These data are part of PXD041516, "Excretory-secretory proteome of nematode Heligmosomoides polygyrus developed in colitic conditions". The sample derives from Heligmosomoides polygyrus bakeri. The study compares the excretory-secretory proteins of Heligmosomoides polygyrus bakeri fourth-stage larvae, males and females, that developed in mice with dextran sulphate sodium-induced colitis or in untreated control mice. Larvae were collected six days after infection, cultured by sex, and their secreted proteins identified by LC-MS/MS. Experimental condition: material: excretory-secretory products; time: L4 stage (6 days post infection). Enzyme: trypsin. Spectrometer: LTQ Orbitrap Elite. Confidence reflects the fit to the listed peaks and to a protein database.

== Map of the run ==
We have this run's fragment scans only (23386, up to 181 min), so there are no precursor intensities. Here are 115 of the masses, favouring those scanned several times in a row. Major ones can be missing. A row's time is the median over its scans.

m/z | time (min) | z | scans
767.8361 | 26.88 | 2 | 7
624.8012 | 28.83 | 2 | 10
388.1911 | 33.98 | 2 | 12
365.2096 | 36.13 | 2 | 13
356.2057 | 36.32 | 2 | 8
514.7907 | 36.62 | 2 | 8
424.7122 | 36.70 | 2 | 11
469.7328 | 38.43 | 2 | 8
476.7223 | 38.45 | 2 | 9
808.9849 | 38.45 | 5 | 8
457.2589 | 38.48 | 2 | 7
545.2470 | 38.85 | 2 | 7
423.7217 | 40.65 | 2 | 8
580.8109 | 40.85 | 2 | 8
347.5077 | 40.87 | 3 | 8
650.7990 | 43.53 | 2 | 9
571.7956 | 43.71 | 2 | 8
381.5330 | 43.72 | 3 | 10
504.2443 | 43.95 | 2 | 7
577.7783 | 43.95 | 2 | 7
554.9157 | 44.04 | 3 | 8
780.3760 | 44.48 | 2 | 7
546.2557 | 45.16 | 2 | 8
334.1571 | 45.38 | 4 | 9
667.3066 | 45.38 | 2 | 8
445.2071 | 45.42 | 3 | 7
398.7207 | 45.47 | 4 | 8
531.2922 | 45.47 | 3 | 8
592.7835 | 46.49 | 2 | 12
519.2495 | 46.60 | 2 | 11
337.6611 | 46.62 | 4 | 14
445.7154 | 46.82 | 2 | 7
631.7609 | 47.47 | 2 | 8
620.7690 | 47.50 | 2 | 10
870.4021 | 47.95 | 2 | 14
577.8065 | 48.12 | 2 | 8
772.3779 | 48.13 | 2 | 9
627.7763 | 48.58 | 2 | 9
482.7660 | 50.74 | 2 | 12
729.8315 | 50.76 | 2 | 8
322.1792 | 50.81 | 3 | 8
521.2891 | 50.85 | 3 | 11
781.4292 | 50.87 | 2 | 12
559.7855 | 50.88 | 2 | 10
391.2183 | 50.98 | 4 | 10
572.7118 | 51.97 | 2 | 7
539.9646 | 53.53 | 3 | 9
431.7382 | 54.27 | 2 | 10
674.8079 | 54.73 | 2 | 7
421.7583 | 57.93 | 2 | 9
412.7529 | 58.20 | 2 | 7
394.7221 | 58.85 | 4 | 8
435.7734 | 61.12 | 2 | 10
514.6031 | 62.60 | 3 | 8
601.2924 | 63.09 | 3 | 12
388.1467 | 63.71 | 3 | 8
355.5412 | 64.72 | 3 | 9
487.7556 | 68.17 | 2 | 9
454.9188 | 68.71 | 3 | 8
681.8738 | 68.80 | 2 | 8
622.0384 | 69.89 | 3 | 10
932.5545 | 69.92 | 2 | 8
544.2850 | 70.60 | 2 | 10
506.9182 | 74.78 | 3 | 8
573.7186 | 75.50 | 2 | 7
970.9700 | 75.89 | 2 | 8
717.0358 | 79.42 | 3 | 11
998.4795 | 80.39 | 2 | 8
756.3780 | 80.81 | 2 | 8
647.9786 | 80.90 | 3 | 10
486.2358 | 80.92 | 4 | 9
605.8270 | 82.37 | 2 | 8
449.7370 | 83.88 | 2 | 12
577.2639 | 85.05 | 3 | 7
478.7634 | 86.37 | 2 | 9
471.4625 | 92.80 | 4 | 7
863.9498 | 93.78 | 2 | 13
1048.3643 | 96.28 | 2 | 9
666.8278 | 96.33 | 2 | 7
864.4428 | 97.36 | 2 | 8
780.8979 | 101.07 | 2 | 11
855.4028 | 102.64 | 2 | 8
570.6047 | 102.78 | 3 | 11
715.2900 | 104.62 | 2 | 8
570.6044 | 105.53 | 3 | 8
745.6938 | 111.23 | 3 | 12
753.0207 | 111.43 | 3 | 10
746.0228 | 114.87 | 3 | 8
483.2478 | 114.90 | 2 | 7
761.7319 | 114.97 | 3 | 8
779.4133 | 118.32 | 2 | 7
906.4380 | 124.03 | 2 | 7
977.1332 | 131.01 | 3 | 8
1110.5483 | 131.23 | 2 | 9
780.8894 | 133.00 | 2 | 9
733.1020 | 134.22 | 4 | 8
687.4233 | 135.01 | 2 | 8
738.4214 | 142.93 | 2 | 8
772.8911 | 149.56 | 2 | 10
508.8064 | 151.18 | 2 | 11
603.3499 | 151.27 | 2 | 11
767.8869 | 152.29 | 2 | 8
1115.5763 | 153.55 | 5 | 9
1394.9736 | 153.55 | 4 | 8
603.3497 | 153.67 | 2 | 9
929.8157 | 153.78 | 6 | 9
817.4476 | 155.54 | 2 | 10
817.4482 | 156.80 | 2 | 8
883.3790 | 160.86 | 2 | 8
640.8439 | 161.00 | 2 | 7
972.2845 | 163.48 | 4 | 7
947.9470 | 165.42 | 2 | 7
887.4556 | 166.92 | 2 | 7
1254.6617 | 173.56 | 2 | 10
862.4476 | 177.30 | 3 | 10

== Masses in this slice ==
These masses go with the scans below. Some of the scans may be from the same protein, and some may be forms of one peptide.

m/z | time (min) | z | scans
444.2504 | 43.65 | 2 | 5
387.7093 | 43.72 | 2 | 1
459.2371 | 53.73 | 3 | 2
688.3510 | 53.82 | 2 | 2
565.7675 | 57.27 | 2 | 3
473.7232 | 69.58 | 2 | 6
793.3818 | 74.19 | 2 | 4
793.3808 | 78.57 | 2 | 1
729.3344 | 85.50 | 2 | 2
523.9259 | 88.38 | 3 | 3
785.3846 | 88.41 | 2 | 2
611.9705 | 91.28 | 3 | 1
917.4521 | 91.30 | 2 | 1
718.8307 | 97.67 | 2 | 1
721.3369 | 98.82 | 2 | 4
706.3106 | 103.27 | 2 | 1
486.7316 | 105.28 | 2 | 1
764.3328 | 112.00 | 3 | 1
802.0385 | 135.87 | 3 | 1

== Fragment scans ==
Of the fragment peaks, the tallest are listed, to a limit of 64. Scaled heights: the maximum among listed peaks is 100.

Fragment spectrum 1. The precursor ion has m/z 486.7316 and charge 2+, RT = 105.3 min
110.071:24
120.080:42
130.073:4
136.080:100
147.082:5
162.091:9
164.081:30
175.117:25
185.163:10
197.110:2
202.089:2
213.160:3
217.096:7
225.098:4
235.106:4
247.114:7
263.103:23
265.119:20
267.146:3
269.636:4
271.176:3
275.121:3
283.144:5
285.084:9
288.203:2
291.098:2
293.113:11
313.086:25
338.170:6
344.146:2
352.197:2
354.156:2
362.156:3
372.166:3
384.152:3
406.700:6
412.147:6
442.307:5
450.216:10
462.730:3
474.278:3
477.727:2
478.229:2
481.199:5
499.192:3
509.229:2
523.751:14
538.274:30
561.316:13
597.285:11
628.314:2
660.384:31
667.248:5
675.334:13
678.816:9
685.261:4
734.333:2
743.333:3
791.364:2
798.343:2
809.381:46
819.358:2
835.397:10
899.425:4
Call: (+26)-HC(mmts)VSWIR (fairly confident)
Fragment matches:
| m/z | ion |
|---|---|
| 110.07 | imm. H |
| 164.08 | b1 |
| 175.12 | y1 |
| 271.18 | y2-NH3 |
| 285.08 | a2 |
| 288.20 | y2 |
| 384.15 | a3 |
| 412.15 | b3 |
| 474.28 | y3 |
| 477.73 | precursor-H2O^2 |
| 478.23 | precursor-H2O^2 iso1 |
| 561.32 | y4 |
| 660.38 | y5 |
| 667.25 | b5-H2O |
| 685.26 | b5 |
| 791.36 | y6-H2O |
| 798.34 | b6 |
| 809.38 | y6 |

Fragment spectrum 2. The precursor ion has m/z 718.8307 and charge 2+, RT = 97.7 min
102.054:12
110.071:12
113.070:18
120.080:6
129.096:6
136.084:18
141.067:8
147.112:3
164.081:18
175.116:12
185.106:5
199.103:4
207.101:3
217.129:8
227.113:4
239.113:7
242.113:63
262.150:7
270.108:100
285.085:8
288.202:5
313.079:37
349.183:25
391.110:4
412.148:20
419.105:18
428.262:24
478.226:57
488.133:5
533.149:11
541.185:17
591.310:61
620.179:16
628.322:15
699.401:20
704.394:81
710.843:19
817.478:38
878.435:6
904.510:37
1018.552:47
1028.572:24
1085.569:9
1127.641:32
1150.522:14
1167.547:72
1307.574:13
Call: (+26)-NEC(mmts)NSLLIESSR (fairly confident)
Fragment matches:
| m/z | ion |
|---|---|
| 102.05 | imm. E |
| 113.07 | a1 |
| 141.07 | b1 |
| 175.12 | y1 |
| 242.11 | a2 |
| 262.15 | y2 |
| 270.11 | b2 |
| 349.18 | y3 |
| 391.11 | a3 |
| 419.11 | b3 |
| 478.23 | y4 |
| 533.15 | b4 |
| 591.31 | y5 |
| 620.18 | b5 |
| 704.39 | y6 |
| 817.48 | y7 |
| 904.51 | y8 |
| 1018.55 | y9 |
| 1150.52 | y10-NH3 |
| 1167.55 | y10 |

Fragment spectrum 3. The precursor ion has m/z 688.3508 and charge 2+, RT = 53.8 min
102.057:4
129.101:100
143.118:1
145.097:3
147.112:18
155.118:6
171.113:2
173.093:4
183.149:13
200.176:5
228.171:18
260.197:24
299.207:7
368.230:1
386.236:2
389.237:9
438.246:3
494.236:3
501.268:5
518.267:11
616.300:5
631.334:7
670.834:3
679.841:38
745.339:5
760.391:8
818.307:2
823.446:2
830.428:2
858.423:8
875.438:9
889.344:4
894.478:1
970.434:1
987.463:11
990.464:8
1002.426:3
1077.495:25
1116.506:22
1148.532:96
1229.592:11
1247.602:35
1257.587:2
Call: KVASDDEIEELK (confident)
Fragment matches:
| m/z | ion |
|---|---|
| 129.10 | y1-H2O |
| 143.12 | internal VA-CO |
| 147.11 | y1 |
| 171.11 | internal VA |
| 200.18 | a2 |
| 228.17 | b2 |
| 260.20 | y2 |
| 299.21 | b3 |
| 368.23 | b4-H2O |
| 386.24 | b4 |
| 389.24 | y3 |
| 494.24 | b9^2 |
| 501.27 | b5 |
| 616.30 | b6 |
| 679.84 | precursor-NH3^2 |
| 745.34 | b7 |
| 830.43 | a8 |
| 858.42 | b8 |
| 875.44 | y7 |
| 970.43 | b9-NH3 |
| 987.46 | b9 |
| 990.46 | y8 |
| 1077.50 | y9 |
| 1116.51 | b10 |
| 1148.53 | y10 |
| 1229.59 | b11 |
| 1247.60 | y11 |

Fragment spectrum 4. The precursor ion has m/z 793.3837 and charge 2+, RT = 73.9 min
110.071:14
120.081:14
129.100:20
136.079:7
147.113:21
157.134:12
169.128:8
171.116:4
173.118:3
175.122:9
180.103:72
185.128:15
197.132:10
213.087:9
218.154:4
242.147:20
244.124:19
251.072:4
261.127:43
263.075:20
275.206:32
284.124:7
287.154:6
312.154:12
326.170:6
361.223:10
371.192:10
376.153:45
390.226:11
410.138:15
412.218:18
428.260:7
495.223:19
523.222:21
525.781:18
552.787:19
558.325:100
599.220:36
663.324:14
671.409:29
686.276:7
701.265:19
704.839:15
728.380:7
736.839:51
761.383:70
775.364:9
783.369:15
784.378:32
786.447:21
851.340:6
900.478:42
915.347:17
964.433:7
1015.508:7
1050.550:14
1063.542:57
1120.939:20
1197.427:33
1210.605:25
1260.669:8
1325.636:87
Call: IM(ox)DFYNDLPADKK (confident)
Fragment matches:
| m/z | ion |
|---|---|
| 120.08 | imm. F |
| 136.08 | imm. Y |
| 147.11 | y1 |
| 261.13 | b2 |
| 275.21 | y2 |
| 284.12 | internal PAD |
| 312.15 | b3-CH4SO |
| 326.17 | internal DLP |
| 376.15 | b3 |
| 410.14 | internal M(ox)DF |
| 412.22 | internal PADK |
| 495.22 | a4 |
| 523.22 | b4 |
| 558.33 | y5 |
| 663.32 | y11^2 |
| 671.41 | y6 |
| 686.28 | b5 |
| 704.84 | y12-CH4SO^2 |
| 736.84 | y12^2 |
| 761.38 | precursor-CH4SO^2 |
| 784.38 | precursor-H2O^2 |
| 786.45 | y7 |
| 900.48 | y8 |
| 915.35 | b7 |
| 1063.54 | y9 |
| 1210.61 | y10 |
| 1325.64 | y11 |

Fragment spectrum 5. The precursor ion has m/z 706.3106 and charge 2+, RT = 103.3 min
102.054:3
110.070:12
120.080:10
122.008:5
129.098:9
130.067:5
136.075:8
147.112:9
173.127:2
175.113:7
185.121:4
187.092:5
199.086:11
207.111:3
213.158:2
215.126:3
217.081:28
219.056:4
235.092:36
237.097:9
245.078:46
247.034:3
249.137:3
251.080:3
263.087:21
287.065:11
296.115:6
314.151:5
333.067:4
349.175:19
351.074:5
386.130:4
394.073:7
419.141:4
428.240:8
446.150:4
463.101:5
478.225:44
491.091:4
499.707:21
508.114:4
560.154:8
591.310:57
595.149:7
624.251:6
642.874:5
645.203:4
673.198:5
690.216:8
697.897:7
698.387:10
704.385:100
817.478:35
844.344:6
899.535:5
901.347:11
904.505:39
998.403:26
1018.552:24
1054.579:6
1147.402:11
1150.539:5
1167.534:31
Compared with scan 2, the neutral mass is about 25.04 Da lighter. Recurring here: scan 2's y4, y5, y7, y8 and y9. Shifted by that mass: scan 2's b3 to 394.07, b4 to 508.11, b5 to 595.15.
Call: N(deam)EC(mmts)NSLLIESSR (fairly confident)
Fragment matches:
| m/z | ion |
|---|---|
| 102.05 | imm. E |
| 217.08 | a2 |
| 245.08 | b2 |
| 394.07 | b3 |
| 478.23 | y4 |
| 491.09 | b4-NH3 |
| 508.11 | b4 |
| 591.31 | y5 |
| 595.15 | b5 |
| 690.22 | b6-H2O |
| 817.48 | y7 |
| 904.51 | y8 |
| 1018.55 | y9 |

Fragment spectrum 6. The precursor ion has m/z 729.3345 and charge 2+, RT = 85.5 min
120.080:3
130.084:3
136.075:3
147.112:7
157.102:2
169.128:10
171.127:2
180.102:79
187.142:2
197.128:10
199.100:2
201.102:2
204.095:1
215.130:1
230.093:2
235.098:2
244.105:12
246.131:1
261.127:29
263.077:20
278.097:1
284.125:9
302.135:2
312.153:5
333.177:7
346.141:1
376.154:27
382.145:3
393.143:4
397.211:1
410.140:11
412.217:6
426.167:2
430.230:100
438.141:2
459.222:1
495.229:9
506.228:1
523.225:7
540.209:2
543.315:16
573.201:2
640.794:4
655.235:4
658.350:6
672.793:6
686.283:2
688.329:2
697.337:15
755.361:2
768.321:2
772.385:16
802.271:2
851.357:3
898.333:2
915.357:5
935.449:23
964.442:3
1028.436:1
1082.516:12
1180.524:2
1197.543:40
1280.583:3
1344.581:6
Against scan 4, this peptide measures about 128.10 Da lighter. Shared peaks include that scan's b2, b3, b4, b5, b7 and y1. Moved by the same mass: that scan's y5 to 430.23 (y4 here), y6 to 543.32 (y5 here), y8 to 772.39 (y7 here), y9 to 935.45 (y8 here), y10 to 1082.52 (y9 here).
Call: IM(ox)DFYNDLPADK (confident)
Fragment matches:
| m/z | ion |
|---|---|
| 120.08 | imm. F |
| 136.08 | imm. Y |
| 147.11 | y1 |
| 197.13 | b2-CH4SO |
| 261.13 | b2 |
| 284.13 | internal PAD |
| 333.18 | y3 |
| 376.15 | b3 |
| 393.14 | internal YND |
| 397.21 | internal DLPA |
| 410.14 | internal M(ox)DF |
| 412.22 | y4-H2O |
| 426.17 | internal DFY |
| 430.23 | y4 |
| 459.22 | y8-H2O^2 |
| 495.23 | a4 |
| 506.23 | internal YNDL |
| 523.23 | b4 |
| 540.21 | internal DFYN |
| 543.32 | y5 |
| 573.20 | internal M(ox)DFY |
| 640.79 | y11-CH4SO^2 |
| 672.79 | y11^2 |
| 686.28 | b5 |
| 697.34 | precursor-CH4SO^2 |
| 755.36 | y7-NH3 |
| 772.39 | y7 |
| 851.36 | b7-CH4SO |
| 898.33 | b7-NH3 |
| 915.36 | b7 |
| 935.45 | y8 |
| 964.44 | b8-CH4SO |
| 1028.44 | b8 |
| 1082.52 | y9 |
| 1180.52 | y10-NH3 |
| 1197.54 | y10 |
| 1280.58 | y11-CH4SO |
| 1344.58 | y11 |

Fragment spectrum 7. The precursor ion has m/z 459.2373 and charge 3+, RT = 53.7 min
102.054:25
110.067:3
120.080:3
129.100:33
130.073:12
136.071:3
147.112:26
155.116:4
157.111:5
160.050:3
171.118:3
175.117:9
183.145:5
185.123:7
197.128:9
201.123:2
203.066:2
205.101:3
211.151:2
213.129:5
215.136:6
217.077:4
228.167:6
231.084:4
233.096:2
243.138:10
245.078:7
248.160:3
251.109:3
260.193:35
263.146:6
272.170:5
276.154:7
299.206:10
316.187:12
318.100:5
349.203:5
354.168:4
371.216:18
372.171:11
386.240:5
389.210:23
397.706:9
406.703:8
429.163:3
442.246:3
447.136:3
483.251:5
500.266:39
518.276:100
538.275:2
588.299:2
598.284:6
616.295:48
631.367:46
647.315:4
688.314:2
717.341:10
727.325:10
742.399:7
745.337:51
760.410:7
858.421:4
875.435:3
Same neutral mass as scan 3, at another charge and at about the same time. Recurring here: that scan's b2, b3, b4, b6, b7, b8, y1 and y7.
Call: KVASDDEIEELK (confident)
Fragment matches:
| m/z | ion |
|---|---|
| 102.05 | imm. E |
| 147.11 | y1 |
| 203.07 | internal SD |
| 228.17 | b2 |
| 245.08 | internal DE |
| 299.21 | b3 |
| 316.19 | y5^2 |
| 386.24 | b4 |
| 447.14 | internal SDDE |
| 483.25 | b5-H2O |
| 588.30 | a6 |
| 598.28 | b6-H2O |
| 616.30 | b6 |
| 631.37 | y5 |
| 717.34 | a7 |
| 727.33 | b7-H2O |
| 742.40 | y6-H2O |
| 745.34 | b7 |
| 760.41 | y6 |
| 858.42 | b8 |
| 875.44 | y7 |

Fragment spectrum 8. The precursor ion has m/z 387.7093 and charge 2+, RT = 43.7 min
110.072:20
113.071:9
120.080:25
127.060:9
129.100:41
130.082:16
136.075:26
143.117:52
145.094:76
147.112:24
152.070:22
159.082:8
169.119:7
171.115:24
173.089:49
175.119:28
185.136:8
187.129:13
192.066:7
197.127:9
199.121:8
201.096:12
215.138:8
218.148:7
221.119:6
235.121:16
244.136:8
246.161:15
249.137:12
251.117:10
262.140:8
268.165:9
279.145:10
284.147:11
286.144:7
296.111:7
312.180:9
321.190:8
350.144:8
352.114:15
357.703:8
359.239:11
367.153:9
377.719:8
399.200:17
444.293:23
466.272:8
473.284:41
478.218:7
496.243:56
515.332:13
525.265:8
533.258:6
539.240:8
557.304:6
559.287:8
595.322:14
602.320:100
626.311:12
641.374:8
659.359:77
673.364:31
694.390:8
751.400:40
Call: TAENLAR (confident)
Fragment matches:
| m/z | ion |
|---|---|
| 145.09 | a2 |
| 173.09 | b2 |
| 175.12 | y1 |
| 246.16 | y2 |
| 359.24 | y3 |
| 473.28 | y4 |
| 602.32 | y5 |
| 673.36 | y6 |

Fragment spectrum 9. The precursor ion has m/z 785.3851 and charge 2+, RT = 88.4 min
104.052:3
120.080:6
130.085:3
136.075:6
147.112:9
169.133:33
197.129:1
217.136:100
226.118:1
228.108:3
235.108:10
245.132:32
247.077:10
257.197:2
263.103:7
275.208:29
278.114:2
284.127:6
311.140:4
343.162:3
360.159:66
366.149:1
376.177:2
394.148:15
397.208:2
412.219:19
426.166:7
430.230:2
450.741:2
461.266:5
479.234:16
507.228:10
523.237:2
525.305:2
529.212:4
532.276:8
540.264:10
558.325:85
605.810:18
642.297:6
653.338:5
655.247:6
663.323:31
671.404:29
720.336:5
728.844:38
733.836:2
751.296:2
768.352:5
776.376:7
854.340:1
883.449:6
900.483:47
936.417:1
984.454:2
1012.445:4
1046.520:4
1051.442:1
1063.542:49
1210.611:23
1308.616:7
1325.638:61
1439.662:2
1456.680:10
Compared with scan 4, the neutral mass is about 16.00 Da lighter. Recurring here: that scan's y2, y5, y6, y8, y9, y10, y11 and y11^2. Moved by the same mass, divided by the ion's charge: that scan's b2 to 245.13, b3 to 360.16, b4 to 507.23, y12^2 to 728.84.
Call: IMDFYNDLPADKK (confident)
Fragment matches:
| m/z | ion |
|---|---|
| 104.05 | imm. M |
| 120.08 | imm. F |
| 130.09 | y1-NH3 |
| 136.08 | imm. Y |
| 147.11 | y1 |
| 217.14 | a2 |
| 235.11 | internal DF-CO |
| 245.13 | b2 |
| 257.20 | y2-H2O |
| 263.10 | internal DF |
| 275.21 | y2 |
| 278.11 | internal YN |
| 284.13 | internal PAD |
| 311.14 | internal FY |
| 343.16 | internal NDL |
| 360.16 | b3 |
| 397.21 | internal DLPA |
| 412.22 | internal PADK |
| 426.17 | internal DFY |
| 450.74 | y8^2 |
| 479.23 | a4 |
| 507.23 | b4 |
| 532.28 | y9^2 |
| 558.33 | y5 |
| 605.81 | y10^2 |
| 663.32 | y11^2 |
| 671.40 | y6 |
| 720.34 | y12-NH3^2 |
| 728.84 | y12^2 |
| 776.38 | precursor-H2O^2 |
| 883.45 | y8-NH3 |
| 900.48 | y8 |
| 984.45 | a8 |
| 1012.45 | b8 |
| 1046.52 | y9-NH3 |
| 1063.54 | y9 |
| 1210.61 | y10 |
| 1308.62 | y11-NH3 |
| 1325.64 | y11 |
| 1439.66 | y12-NH3 |
| 1456.68 | y12 |

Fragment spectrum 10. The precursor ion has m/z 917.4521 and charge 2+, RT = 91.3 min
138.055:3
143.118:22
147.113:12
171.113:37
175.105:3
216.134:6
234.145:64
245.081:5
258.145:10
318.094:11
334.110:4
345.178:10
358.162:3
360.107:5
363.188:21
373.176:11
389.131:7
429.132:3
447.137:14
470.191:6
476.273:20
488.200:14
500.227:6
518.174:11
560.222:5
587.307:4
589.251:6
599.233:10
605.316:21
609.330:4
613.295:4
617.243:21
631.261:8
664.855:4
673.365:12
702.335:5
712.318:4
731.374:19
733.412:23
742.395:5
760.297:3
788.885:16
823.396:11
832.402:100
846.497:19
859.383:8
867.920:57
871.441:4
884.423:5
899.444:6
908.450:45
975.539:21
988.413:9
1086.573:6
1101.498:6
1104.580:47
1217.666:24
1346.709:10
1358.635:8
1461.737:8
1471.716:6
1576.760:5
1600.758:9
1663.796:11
Call: VASDDEIEELKELESK (confident)
Fragment matches:
| m/z | ion |
|---|---|
| 143.12 | a2 |
| 147.11 | y1 |
| 171.11 | b2 |
| 216.13 | y2-H2O |
| 234.15 | y2 |
| 258.15 | b3 |
| 318.09 | internal SDD |
| 345.18 | y3-H2O |
| 358.16 | internal DEI |
| 360.11 | internal DDE |
| 363.19 | y3 |
| 373.18 | b4 |
| 389.13 | internal ASDD |
| 447.14 | internal SDDE |
| 470.19 | b5-H2O |
| 476.27 | y4 |
| 488.20 | b5 |
| 587.31 | y5-H2O |
| 589.25 | a6 |
| 599.23 | b6-H2O |
| 605.32 | y5 |
| 617.24 | b6 |
| 664.86 | y11-H2O^2 |
| 712.32 | b7-H2O |
| 731.37 | y12^2 |
| 733.41 | y6 |
| 788.89 | y13^2 |
| 823.40 | y14-H2O^2 |
| 832.40 | y14^2 |
| 846.50 | y7 |
| 867.92 | y15^2 |
| 908.45 | precursor-H2O^2 |
| 975.54 | y8 |
| 988.41 | b9 |
| 1086.57 | y9-H2O |
| 1101.50 | b10 |
| 1104.58 | y9 |
| 1217.67 | y10 |
| 1346.71 | y11 |
| 1358.64 | b12 |
| 1461.74 | y12 |
| 1471.72 | b13 |
| 1576.76 | y13 |
| 1600.76 | b14 |
| 1663.80 | y14 |

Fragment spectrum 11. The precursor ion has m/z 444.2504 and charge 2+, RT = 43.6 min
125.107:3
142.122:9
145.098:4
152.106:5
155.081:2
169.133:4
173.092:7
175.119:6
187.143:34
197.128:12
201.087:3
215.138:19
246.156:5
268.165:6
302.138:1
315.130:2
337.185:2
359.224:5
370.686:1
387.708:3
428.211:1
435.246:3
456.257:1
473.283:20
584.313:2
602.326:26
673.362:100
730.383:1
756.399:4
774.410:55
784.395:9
Against scan 8, the neutral mass is about 113.08 Da heavier. Recurring here: scan 8's y1, y2, y4, y5 and y6.
Call: LTAENLAR (confident)
Fragment matches:
| m/z | ion |
|---|---|
| 145.10 | internal TA-CO |
| 155.08 | internal TA-H2O |
| 173.09 | internal TA |
| 175.12 | y1 |
| 187.14 | a2 |
| 197.13 | b2-H2O |
| 201.09 | internal AE |
| 215.14 | b2 |
| 246.16 | y2 |
| 268.17 | b3-H2O |
| 315.13 | internal AEN |
| 337.19 | y6^2 |
| 387.71 | y7^2 |
| 428.21 | internal AENL |
| 435.25 | precursor-H2O^2 |
| 456.26 | y4-NH3 |
| 473.28 | y4 |
| 584.31 | y5-H2O |
| 602.33 | y5 |
| 673.36 | y6 |
| 756.40 | y7-H2O |
| 774.41 | y7 |

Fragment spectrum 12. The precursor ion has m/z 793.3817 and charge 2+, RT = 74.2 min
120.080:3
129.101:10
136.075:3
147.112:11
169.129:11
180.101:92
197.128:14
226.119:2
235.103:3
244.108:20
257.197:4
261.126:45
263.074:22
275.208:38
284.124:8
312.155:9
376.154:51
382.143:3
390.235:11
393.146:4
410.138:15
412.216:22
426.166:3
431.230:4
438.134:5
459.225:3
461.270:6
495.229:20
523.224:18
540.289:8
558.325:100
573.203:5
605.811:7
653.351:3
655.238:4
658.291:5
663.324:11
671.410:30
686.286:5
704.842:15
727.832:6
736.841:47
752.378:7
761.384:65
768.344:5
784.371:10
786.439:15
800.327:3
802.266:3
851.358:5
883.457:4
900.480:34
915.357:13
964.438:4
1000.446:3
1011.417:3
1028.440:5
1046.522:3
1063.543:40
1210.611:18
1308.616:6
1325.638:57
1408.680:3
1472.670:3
Same precursor as scan 4 and at about the same time. The peaks in common include scan 4's y6, y7, y8, y9, y10, y11, y11^2 and y12^2.
Call: IM(ox)DFYNDLPADKK (confident)
Fragment matches:
| m/z | ion |
|---|---|
| 120.08 | imm. F |
| 129.10 | y1-H2O |
| 136.08 | imm. Y |
| 147.11 | y1 |
| 197.13 | b2-CH4SO |
| 257.20 | y2-H2O |
| 261.13 | b2 |
| 275.21 | y2 |
| 284.12 | internal PAD |
| 312.16 | b3-CH4SO |
| 376.15 | b3 |
| 390.24 | y3 |
| 410.14 | internal M(ox)DF |
| 412.22 | internal PADK |
| 426.17 | internal DFY |
| 459.23 | b4-CH4SO |
| 461.27 | y4 |
| 495.23 | a4 |
| 523.22 | b4 |
| 558.33 | y5 |
| 573.20 | internal M(ox)DFY |
| 605.81 | y10^2 |
| 658.29 | a5 |
| 663.32 | y11^2 |
| 671.41 | y6 |
| 686.29 | b5 |
| 704.84 | y12-CH4SO^2 |
| 727.83 | y12-H2O^2 |
| 736.84 | y12^2 |
| 761.38 | precursor-CH4SO^2 |
| 784.37 | precursor-H2O^2 |
| 786.44 | y7 |
| 800.33 | b6 |
| 851.36 | b7-CH4SO |
| 883.46 | y8-NH3 |
| 900.48 | y8 |
| 915.36 | b7 |
| 964.44 | b8-CH4SO |
| 1000.45 | a8 |
| 1011.42 | b8-NH3 |
| 1028.44 | b8 |
| 1046.52 | y9-NH3 |
| 1063.54 | y9 |
| 1210.61 | y10 |
| 1308.62 | y11-NH3 |
| 1325.64 | y11 |
| 1408.68 | y12-CH4SO |
| 1472.67 | y12 |

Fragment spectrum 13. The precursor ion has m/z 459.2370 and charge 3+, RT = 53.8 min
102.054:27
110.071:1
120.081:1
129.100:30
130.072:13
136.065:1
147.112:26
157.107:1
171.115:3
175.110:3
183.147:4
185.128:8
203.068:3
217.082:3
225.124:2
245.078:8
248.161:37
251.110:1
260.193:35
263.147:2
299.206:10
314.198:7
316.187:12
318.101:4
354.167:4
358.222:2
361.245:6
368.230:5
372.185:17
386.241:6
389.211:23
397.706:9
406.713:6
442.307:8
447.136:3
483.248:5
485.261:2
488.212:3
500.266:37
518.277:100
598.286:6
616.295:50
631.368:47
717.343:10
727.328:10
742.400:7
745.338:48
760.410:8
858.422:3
Same precursor as scan 7 and at about the same time. Shared peaks include that scan's b4, b6, b7, b8, y1, y5, y5^2 and y6.
Call: KVASDDEIEELK (confident)
Fragment matches:
| m/z | ion |
|---|---|
| 102.05 | imm. E |
| 147.11 | y1 |
| 203.07 | internal SD |
| 217.08 | internal DE-CO |
| 245.08 | internal DE |
| 299.21 | b3 |
| 316.19 | y5^2 |
| 368.23 | b4-H2O |
| 386.24 | b4 |
| 447.14 | internal SDDE |
| 485.26 | internal IEEL |
| 598.29 | b6-H2O |
| 616.30 | b6 |
| 631.37 | y5 |
| 717.34 | a7 |
| 727.33 | b7-H2O |
| 742.40 | y6-H2O |
| 745.34 | b7 |
| 760.41 | y6 |
| 858.42 | b8 |

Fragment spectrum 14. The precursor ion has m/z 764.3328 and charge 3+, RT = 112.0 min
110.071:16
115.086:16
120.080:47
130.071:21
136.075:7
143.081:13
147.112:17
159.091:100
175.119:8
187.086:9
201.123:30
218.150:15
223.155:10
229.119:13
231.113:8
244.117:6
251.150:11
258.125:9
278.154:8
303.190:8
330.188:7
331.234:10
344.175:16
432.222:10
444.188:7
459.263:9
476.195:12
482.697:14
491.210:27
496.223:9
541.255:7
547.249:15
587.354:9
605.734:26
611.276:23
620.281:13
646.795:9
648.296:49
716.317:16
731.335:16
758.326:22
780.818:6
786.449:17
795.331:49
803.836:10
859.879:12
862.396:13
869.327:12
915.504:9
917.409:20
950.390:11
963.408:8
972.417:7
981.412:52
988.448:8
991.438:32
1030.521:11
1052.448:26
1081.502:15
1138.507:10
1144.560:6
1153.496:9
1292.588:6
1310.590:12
Call: DIDKNFEEFTAWM(ox)TDEQR (confident)
Fragment matches:
| m/z | ion |
|---|---|
| 120.08 | imm. F |
| 159.09 | imm. W |
| 175.12 | y1 |
| 201.12 | a2 |
| 229.12 | b2 |
| 258.13 | internal AW |
| 432.22 | y3 |
| 482.70 | y7-NH3^2 |
| 491.21 | y7^2 |
| 496.22 | b8^2 |
| 547.25 | y4 |
| 611.28 | b10-H2O^2 |
| 620.28 | b10^2 |
| 646.80 | b11-H2O^2 |
| 648.30 | y5 |
| 731.34 | y6-CH4SO |
| 758.33 | precursor-H2O^3 |
| 795.33 | y6 |
| 862.40 | b7 |
| 917.41 | y7-CH4SO |
| 963.41 | y7-H2O |
| 981.41 | y7 |
| 988.45 | y8-CH4SO |
| 991.44 | b8 |
| 1052.45 | y8 |
| 1138.51 | b9 |
| 1153.50 | y9 |
| 1292.59 | b11-H2O |
| 1310.59 | b11 |

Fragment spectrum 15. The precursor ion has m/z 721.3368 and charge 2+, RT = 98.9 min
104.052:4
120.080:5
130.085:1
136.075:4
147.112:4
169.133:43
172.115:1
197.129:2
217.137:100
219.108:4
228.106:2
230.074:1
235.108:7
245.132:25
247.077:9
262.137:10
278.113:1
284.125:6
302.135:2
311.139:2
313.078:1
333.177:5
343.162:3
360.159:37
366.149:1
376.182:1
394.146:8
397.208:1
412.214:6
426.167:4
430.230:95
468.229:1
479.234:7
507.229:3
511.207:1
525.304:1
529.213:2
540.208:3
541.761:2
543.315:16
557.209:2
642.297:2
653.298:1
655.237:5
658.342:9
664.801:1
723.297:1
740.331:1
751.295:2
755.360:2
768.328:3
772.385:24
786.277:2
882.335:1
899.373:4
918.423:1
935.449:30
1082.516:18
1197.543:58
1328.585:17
Compared with scan 6, this peptide measures about 16.00 Da lighter. Shared peaks include that scan's y1, y3, y4, y5, y7, y8, y9 and y10. Moved by the same mass, divided by the ion's charge: scan 6's b2 to 245.13, b3 to 360.16, b4 to 507.23, y11 to 1328.59, y11^2 to 664.80.
Call: IMDFYNDLPADK (confident)
Fragment matches:
| m/z | ion |
|---|---|
| 104.05 | imm. M |
| 120.08 | imm. F |
| 130.09 | y1-NH3 |
| 136.08 | imm. Y |
| 147.11 | y1 |
| 217.14 | a2 |
| 245.13 | b2 |
| 247.08 | internal MD |
| 262.14 | y2 |
| 278.11 | internal YN |
| 284.13 | internal PAD |
| 311.14 | internal FY |
| 333.18 | y3 |
| 343.16 | internal NDL |
| 360.16 | b3 |
| 394.15 | internal MDF |
| 397.21 | internal DLPA |
| 426.17 | internal DFY |
| 430.23 | y4 |
| 468.23 | y8^2 |
| 479.23 | a4 |
| 507.23 | b4 |
| 525.30 | y5-H2O |
| 540.21 | internal DFYN |
| 541.76 | y9^2 |
| 543.32 | y5 |
| 557.21 | internal MDFY |
| 658.34 | y6 |
| 664.80 | y11^2 |
| 755.36 | y7-NH3 |
| 772.39 | y7 |
| 882.34 | b7-NH3 |
| 918.42 | y8-NH3 |
| 935.45 | y8 |
| 1082.52 | y9 |
| 1197.54 | y10 |
| 1328.59 | y11 |

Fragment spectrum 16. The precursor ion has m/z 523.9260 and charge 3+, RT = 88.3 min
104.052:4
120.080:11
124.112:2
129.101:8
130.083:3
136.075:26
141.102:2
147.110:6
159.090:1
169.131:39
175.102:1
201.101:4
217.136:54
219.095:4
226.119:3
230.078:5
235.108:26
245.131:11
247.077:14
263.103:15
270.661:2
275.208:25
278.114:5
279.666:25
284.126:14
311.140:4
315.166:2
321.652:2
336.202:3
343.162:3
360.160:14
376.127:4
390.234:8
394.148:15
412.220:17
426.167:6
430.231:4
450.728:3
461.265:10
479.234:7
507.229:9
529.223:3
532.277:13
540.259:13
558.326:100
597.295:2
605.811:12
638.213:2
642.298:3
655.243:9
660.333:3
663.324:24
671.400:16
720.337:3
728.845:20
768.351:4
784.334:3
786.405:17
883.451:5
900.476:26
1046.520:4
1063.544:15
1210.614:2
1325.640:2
The same neutral mass as scan 9, in a different charge state and at about the same time. Shared peaks include that scan's y8, y9, y9^2, y10, y10^2, y11, y11^2 and y12^2.
Call: IMDFYNDLPADKK (confident)
Fragment matches:
| m/z | ion |
|---|---|
| 104.05 | imm. M |
| 120.08 | imm. F |
| 129.10 | y1-H2O |
| 136.08 | imm. Y |
| 217.14 | a2 |
| 230.08 | internal ND |
| 235.11 | internal DF-CO |
| 245.13 | b2 |
| 247.08 | internal MD |
| 263.10 | internal DF |
| 270.66 | y5-H2O^2 |
| 275.21 | y2 |
| 278.11 | internal YN |
| 279.67 | y5^2 |
| 284.13 | internal PAD |
| 311.14 | internal FY |
| 315.17 | internal ADK |
| 343.16 | internal NDL |
| 360.16 | b3 |
| 390.23 | y3 |
| 412.22 | internal PADK |
| 426.17 | internal DFY |
| 479.23 | a4 |
| 507.23 | b4 |
| 532.28 | y9^2 |
| 558.33 | y5 |
| 597.30 | y10-NH3^2 |
| 605.81 | y10^2 |
| 663.32 | y11^2 |
| 720.34 | y12-NH3^2 |
| 728.85 | y12^2 |
| 784.33 | b6 |
| 883.45 | y8-NH3 |
| 900.48 | y8 |
| 1046.52 | y9-NH3 |
| 1063.54 | y9 |
| 1210.61 | y10 |
| 1325.64 | y11 |

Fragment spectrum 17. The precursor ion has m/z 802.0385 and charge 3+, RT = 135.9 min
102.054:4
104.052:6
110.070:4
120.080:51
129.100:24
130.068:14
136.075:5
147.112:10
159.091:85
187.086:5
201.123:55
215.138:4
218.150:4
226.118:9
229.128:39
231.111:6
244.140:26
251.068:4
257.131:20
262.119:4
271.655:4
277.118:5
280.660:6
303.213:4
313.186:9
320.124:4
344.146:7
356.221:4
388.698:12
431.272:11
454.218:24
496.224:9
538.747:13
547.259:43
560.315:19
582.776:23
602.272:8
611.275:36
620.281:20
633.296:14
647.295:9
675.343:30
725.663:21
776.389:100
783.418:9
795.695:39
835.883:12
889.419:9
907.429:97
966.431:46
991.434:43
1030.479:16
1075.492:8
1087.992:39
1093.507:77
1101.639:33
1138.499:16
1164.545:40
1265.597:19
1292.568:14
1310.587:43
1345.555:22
Call: DIDKNFEEFTAWMTDEQRK at M+1 (confident)
Fragment matches:
| m/z | ion |
|---|---|
| 102.05 | imm. E |
| 104.05 | imm. M |
| 120.08 | imm. F |
| 147.11 | y1 |
| 159.09 | imm. W |
| 201.12 | a2 |
| 262.12 | internal NF |
| 271.66 | y4-H2O^2 |
| 277.12 | internal FE |
| 280.66 | y4^2 |
| 303.21 | y2 |
| 344.15 | b3 |
| 388.70 | y6^2 |
| 431.27 | y3 |
| 454.22 | y7^2 |
| 496.22 | b8^2 |
| 538.75 | y8-NH3^2 |
| 547.26 | y8^2 |
| 560.32 | y4 |
| 582.78 | y9^2 |
| 611.28 | b10-H2O^2 |
| 620.28 | b10^2 |
| 633.30 | y10^2 |
| 675.34 | y5 |
| 725.66 | y17^3 |
| 776.39 | y6 |
| 795.70 | precursor-H2O^3 |
| 835.88 | y13^2 |
| 889.42 | y7-H2O |
| 907.43 | y7 |
| 966.43 | y15^2 |
| 991.43 | b8 |
| 1030.48 | y16^2 |
| 1075.49 | y8-H2O |
| 1087.99 | y17^2 |
| 1093.51 | y8 |
| 1138.50 | b9 |
| 1164.55 | y9 |
| 1265.60 | y10 |
| 1292.57 | b11-H2O |
| 1310.59 | b11 |

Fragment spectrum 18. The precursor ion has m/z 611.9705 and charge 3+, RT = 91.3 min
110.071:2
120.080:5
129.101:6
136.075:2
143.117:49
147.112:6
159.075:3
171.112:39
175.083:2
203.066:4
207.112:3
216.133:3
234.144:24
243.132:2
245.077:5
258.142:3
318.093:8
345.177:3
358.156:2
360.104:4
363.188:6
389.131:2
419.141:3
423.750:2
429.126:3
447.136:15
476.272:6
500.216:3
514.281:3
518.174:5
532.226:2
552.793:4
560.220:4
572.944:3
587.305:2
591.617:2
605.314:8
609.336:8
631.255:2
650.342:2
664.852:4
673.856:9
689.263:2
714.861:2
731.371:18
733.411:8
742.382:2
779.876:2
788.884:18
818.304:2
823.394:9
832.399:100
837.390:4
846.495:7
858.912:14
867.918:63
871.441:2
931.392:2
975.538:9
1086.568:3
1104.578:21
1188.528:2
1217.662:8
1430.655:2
The same neutral mass as scan 10, in a different charge state and at about the same time. The peaks in common include scan 10's y7, y8, y9, y10, y12^2, y13^2, y14^2 and y15^2.
Call: VASDDEIEELKELESK (confident)
Fragment matches:
| m/z | ion |
|---|---|
| 129.10 | y1-H2O |
| 143.12 | a2 |
| 147.11 | y1 |
| 159.08 | internal AS |
| 171.11 | b2 |
| 203.07 | internal SD |
| 216.13 | y2-H2O |
| 234.14 | y2 |
| 243.13 | internal EI |
| 245.08 | internal DE |
| 258.14 | b3 |
| 318.09 | internal SDD |
| 345.18 | y3-H2O |
| 360.10 | internal DDE |
| 363.19 | y3 |
| 389.13 | internal ASDD |
| 423.75 | y7^2 |
| 447.14 | internal SDDE |
| 476.27 | y4 |
| 552.79 | y9^2 |
| 587.31 | y5-H2O |
| 605.31 | y5 |
| 609.34 | y10^2 |
| 664.85 | y11-H2O^2 |
| 673.86 | y11^2 |
| 731.37 | y12^2 |
| 733.41 | y6 |
| 779.88 | y13-H2O^2 |
| 788.88 | y13^2 |
| 823.39 | y14-H2O^2 |
| 832.40 | y14^2 |
| 846.50 | y7 |
| 858.91 | y15-H2O^2 |
| 867.92 | y15^2 |
| 975.54 | y8 |
| 1086.57 | y9-H2O |
| 1104.58 | y9 |
| 1217.66 | y10 |

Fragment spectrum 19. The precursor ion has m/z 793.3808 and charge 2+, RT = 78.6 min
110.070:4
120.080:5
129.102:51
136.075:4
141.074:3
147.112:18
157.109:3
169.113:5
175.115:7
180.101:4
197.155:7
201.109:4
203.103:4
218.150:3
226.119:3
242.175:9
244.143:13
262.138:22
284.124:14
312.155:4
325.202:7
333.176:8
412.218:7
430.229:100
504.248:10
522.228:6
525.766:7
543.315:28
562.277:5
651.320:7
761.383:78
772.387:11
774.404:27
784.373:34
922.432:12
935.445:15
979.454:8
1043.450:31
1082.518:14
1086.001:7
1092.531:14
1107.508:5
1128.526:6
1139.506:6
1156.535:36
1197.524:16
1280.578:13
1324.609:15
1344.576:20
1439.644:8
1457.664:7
Against scan 6, the neutral mass is about 128.09 Da heavier. Recurring here: that scan's y3, y4, y5, y7, y8, y9, y10 and y11. Shifted by that mass: scan 6's b3 to 504.25 (b4 here), b4 to 651.32 (b5 here), b7 to 1043.45 (b8 here), b8 to 1156.54 (b9 here).
Call: KIM(ox)DFYNDLPADK (confident)
Fragment matches:
| m/z | ion |
|---|---|
| 120.08 | imm. F |
| 129.10 | y1-H2O |
| 136.08 | imm. Y |
| 147.11 | y1 |
| 262.14 | y2 |
| 284.12 | internal PAD |
| 333.18 | y3 |
| 412.22 | y4-H2O |
| 430.23 | y4 |
| 504.25 | b4 |
| 522.23 | b8^2 |
| 543.32 | y5 |
| 651.32 | b5 |
| 761.38 | precursor-CH4SO^2 |
| 772.39 | y7 |
| 784.37 | precursor-H2O^2 |
| 935.45 | y8 |
| 979.45 | b8-CH4SO |
| 1043.45 | b8 |
| 1082.52 | y9 |
| 1092.53 | b9-CH4SO |
| 1139.51 | b9-NH3 |
| 1156.54 | b9 |
| 1197.52 | y10 |
| 1280.58 | y11-CH4SO |
| 1324.61 | b11 |
| 1344.58 | y11 |
| 1439.64 | b12 |
| 1457.66 | y12 |

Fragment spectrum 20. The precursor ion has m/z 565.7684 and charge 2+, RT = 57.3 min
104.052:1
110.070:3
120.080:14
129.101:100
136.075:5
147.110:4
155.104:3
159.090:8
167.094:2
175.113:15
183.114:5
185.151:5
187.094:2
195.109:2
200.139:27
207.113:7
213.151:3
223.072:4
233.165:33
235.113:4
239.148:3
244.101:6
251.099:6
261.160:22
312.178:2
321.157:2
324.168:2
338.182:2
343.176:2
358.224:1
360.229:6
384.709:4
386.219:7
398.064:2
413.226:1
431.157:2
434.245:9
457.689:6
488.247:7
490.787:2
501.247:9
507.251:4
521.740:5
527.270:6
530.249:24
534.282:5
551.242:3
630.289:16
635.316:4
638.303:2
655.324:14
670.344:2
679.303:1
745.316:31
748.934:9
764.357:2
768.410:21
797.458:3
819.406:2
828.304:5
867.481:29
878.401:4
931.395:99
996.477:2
Call: AKWDEYYR (confident)
Fragment matches:
| m/z | ion |
|---|---|
| 136.08 | imm. Y |
| 159.09 | imm. W |
| 183.11 | b2-NH3 |
| 200.14 | b2 |
| 321.16 | y2-NH3 |
| 338.18 | y2 |
| 358.22 | a3 |
| 386.22 | b3 |
| 431.16 | internal WDE |
| 457.69 | y6-NH3^2 |
| 501.25 | b4 |
| 521.74 | y7-NH3^2 |
| 530.25 | y7^2 |
| 630.29 | b5 |
| 745.32 | y5 |
| 931.40 | y6 |

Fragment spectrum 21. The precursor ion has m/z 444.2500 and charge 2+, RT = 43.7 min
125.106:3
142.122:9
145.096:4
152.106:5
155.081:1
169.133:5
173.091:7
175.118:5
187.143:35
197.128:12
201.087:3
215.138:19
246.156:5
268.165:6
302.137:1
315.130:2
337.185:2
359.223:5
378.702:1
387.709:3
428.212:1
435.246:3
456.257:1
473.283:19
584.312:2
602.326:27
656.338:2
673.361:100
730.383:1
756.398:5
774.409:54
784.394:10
The same precursor as scan 11 and at about the same time. Recurring here: scan 11's y1, y2, y4, y5, y6, y6^2, y7 and y7^2.
Call: LTAENLAR (confident)
Fragment matches:
| m/z | ion |
|---|---|
| 145.10 | internal TA-CO |
| 155.08 | internal TA-H2O |
| 173.09 | internal TA |
| 175.12 | y1 |
| 187.14 | a2 |
| 197.13 | b2-H2O |
| 201.09 | internal AE |
| 215.14 | b2 |
| 246.16 | y2 |
| 268.17 | b3-H2O |
| 315.13 | internal AEN |
| 337.19 | y6^2 |
| 378.70 | y7-H2O^2 |
| 387.71 | y7^2 |
| 428.21 | internal AENL |
| 435.25 | precursor-H2O^2 |
| 456.26 | y4-NH3 |
| 473.28 | y4 |
| 584.31 | y5-H2O |
| 602.33 | y5 |
| 656.34 | y6-NH3 |
| 673.36 | y6 |
| 756.40 | y7-H2O |
| 774.41 | y7 |

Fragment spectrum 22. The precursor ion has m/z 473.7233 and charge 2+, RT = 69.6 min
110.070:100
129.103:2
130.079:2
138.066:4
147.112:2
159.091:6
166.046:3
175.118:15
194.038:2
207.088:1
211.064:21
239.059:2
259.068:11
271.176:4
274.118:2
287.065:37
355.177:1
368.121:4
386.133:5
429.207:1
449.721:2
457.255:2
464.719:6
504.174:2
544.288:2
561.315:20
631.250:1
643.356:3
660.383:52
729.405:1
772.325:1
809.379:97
Relative to scan 1, this peptide measures about 26.02 Da lighter. Recurring here: that scan's y1, y4, y5 and y6. Shifted by that mass: scan 1's b3 to 386.13, b6 to 772.33.
Call: HC(mmts)VSWIR (fairly confident)
Fragment matches:
| m/z | ion |
|---|---|
| 110.07 | imm. H |
| 159.09 | imm. W |
| 175.12 | y1 |
| 259.07 | a2 |
| 271.18 | y2-NH3 |
| 274.12 | internal SW |
| 287.07 | b2 |
| 368.12 | b3-H2O |
| 386.13 | b3 |
| 457.26 | y3-NH3 |
| 464.72 | precursor-H2O^2 |
| 544.29 | y4-NH3 |
| 561.32 | y4 |
| 643.36 | y5-NH3 |
| 660.38 | y5 |
| 772.33 | b6 |
| 809.38 | y6 |

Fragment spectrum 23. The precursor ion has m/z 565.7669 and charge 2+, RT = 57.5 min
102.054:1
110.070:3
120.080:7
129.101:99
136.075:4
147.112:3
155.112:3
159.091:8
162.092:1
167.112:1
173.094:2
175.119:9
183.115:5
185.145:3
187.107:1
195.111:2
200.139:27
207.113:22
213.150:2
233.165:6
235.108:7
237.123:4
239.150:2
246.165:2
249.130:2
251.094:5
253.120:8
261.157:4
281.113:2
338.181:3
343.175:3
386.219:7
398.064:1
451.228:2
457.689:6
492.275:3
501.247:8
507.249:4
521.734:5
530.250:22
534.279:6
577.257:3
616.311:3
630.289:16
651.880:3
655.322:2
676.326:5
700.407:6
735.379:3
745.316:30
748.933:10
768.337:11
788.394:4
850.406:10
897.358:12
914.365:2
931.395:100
The same precursor as scan 20 and at about the same time. Shared peaks include that scan's b2, b3, b4, b5, y2, y5, y6 and y7^2.
Call: AKWDEYYR (confident)
Fragment matches:
| m/z | ion |
|---|---|
| 102.05 | imm. E |
| 136.08 | imm. Y |
| 159.09 | imm. W |
| 175.12 | y1 |
| 183.12 | b2-NH3 |
| 200.14 | b2 |
| 338.18 | y2 |
| 386.22 | b3 |
| 457.69 | y6-NH3^2 |
| 501.25 | b4 |
| 521.73 | y7-NH3^2 |
| 530.25 | y7^2 |
| 630.29 | b5 |
| 745.32 | y5 |
| 914.37 | y6-NH3 |
| 931.40 | y6 |

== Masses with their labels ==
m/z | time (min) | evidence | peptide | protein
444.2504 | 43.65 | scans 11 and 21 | LTAENLAR | F-BAR domain-containing protein (A0A3P7ZEG5)
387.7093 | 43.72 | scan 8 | TAENLAR | F-BAR domain-containing protein (A0A3P7ZEG5)
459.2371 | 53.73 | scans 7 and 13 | KVASDDEIEELK | F-BAR domain-containing protein (A0A3P7ZEG5)
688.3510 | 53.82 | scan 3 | KVASDDEIEELK | F-BAR domain-containing protein (A0A3P7ZEG5)
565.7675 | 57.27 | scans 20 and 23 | AKWDEYYR | F-BAR domain-containing protein (A0A3P7ZEG5)
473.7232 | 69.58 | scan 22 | HC(mmts)VSWIR | F-BAR domain-containing protein (A0A3P7ZEG5)
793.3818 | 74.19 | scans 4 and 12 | IM(ox)DFYNDLPADKK | F-BAR domain-containing protein (A0A3P7ZEG5)
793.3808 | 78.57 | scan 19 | KIM(ox)DFYNDLPADK | F-BAR domain-containing protein (A0A3P7ZEG5)
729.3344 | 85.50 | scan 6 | IM(ox)DFYNDLPADK | F-BAR domain-containing protein (A0A3P7ZEG5)
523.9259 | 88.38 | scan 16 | IMDFYNDLPADKK | F-BAR domain-containing protein (A0A3P7ZEG5)
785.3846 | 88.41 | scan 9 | IMDFYNDLPADKK | F-BAR domain-containing protein (A0A3P7ZEG5)
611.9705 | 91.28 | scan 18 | VASDDEIEELKELESK | F-BAR domain-containing protein (A0A3P7ZEG5)
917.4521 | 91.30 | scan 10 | VASDDEIEELKELESK | F-BAR domain-containing protein (A0A3P7ZEG5)
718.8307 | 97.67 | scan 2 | (+26)-NEC(mmts)NSLLIESSR | F-BAR domain-containing protein (A0A3P7ZEG5)
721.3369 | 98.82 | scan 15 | IMDFYNDLPADK | F-BAR domain-containing protein (A0A3P7ZEG5)
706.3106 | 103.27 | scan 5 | N(deam)EC(mmts)NSLLIESSR | F-BAR domain-containing protein (A0A3P7ZEG5)
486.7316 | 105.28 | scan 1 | (+26)-HC(mmts)VSWIR | F-BAR domain-containing protein (A0A3P7ZEG5)
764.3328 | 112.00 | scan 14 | DIDKNFEEFTAWM(ox)TDEQR | F-BAR domain-containing protein (A0A3P7ZEG5)
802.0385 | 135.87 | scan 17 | DIDKNFEEFTAWMTDEQRK at M+1 | F-BAR domain-containing protein (A0A3P7ZEG5)

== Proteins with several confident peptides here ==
- Scans 1, 2, 3, 4, 5, 6, 7, 8, 9, 10, 11, 12, 13, 14, 15, 16, 17, 18, 19, 20, 21, 22 and 23: 12 peptides of F-BAR domain-containing protein (HPBE_LOCUS9834, A0A3P7ZEG5). These scans cover residues 47-68, 70-76, 88-104, 121-128, 134-145 and 149-167 of its 1629 residues.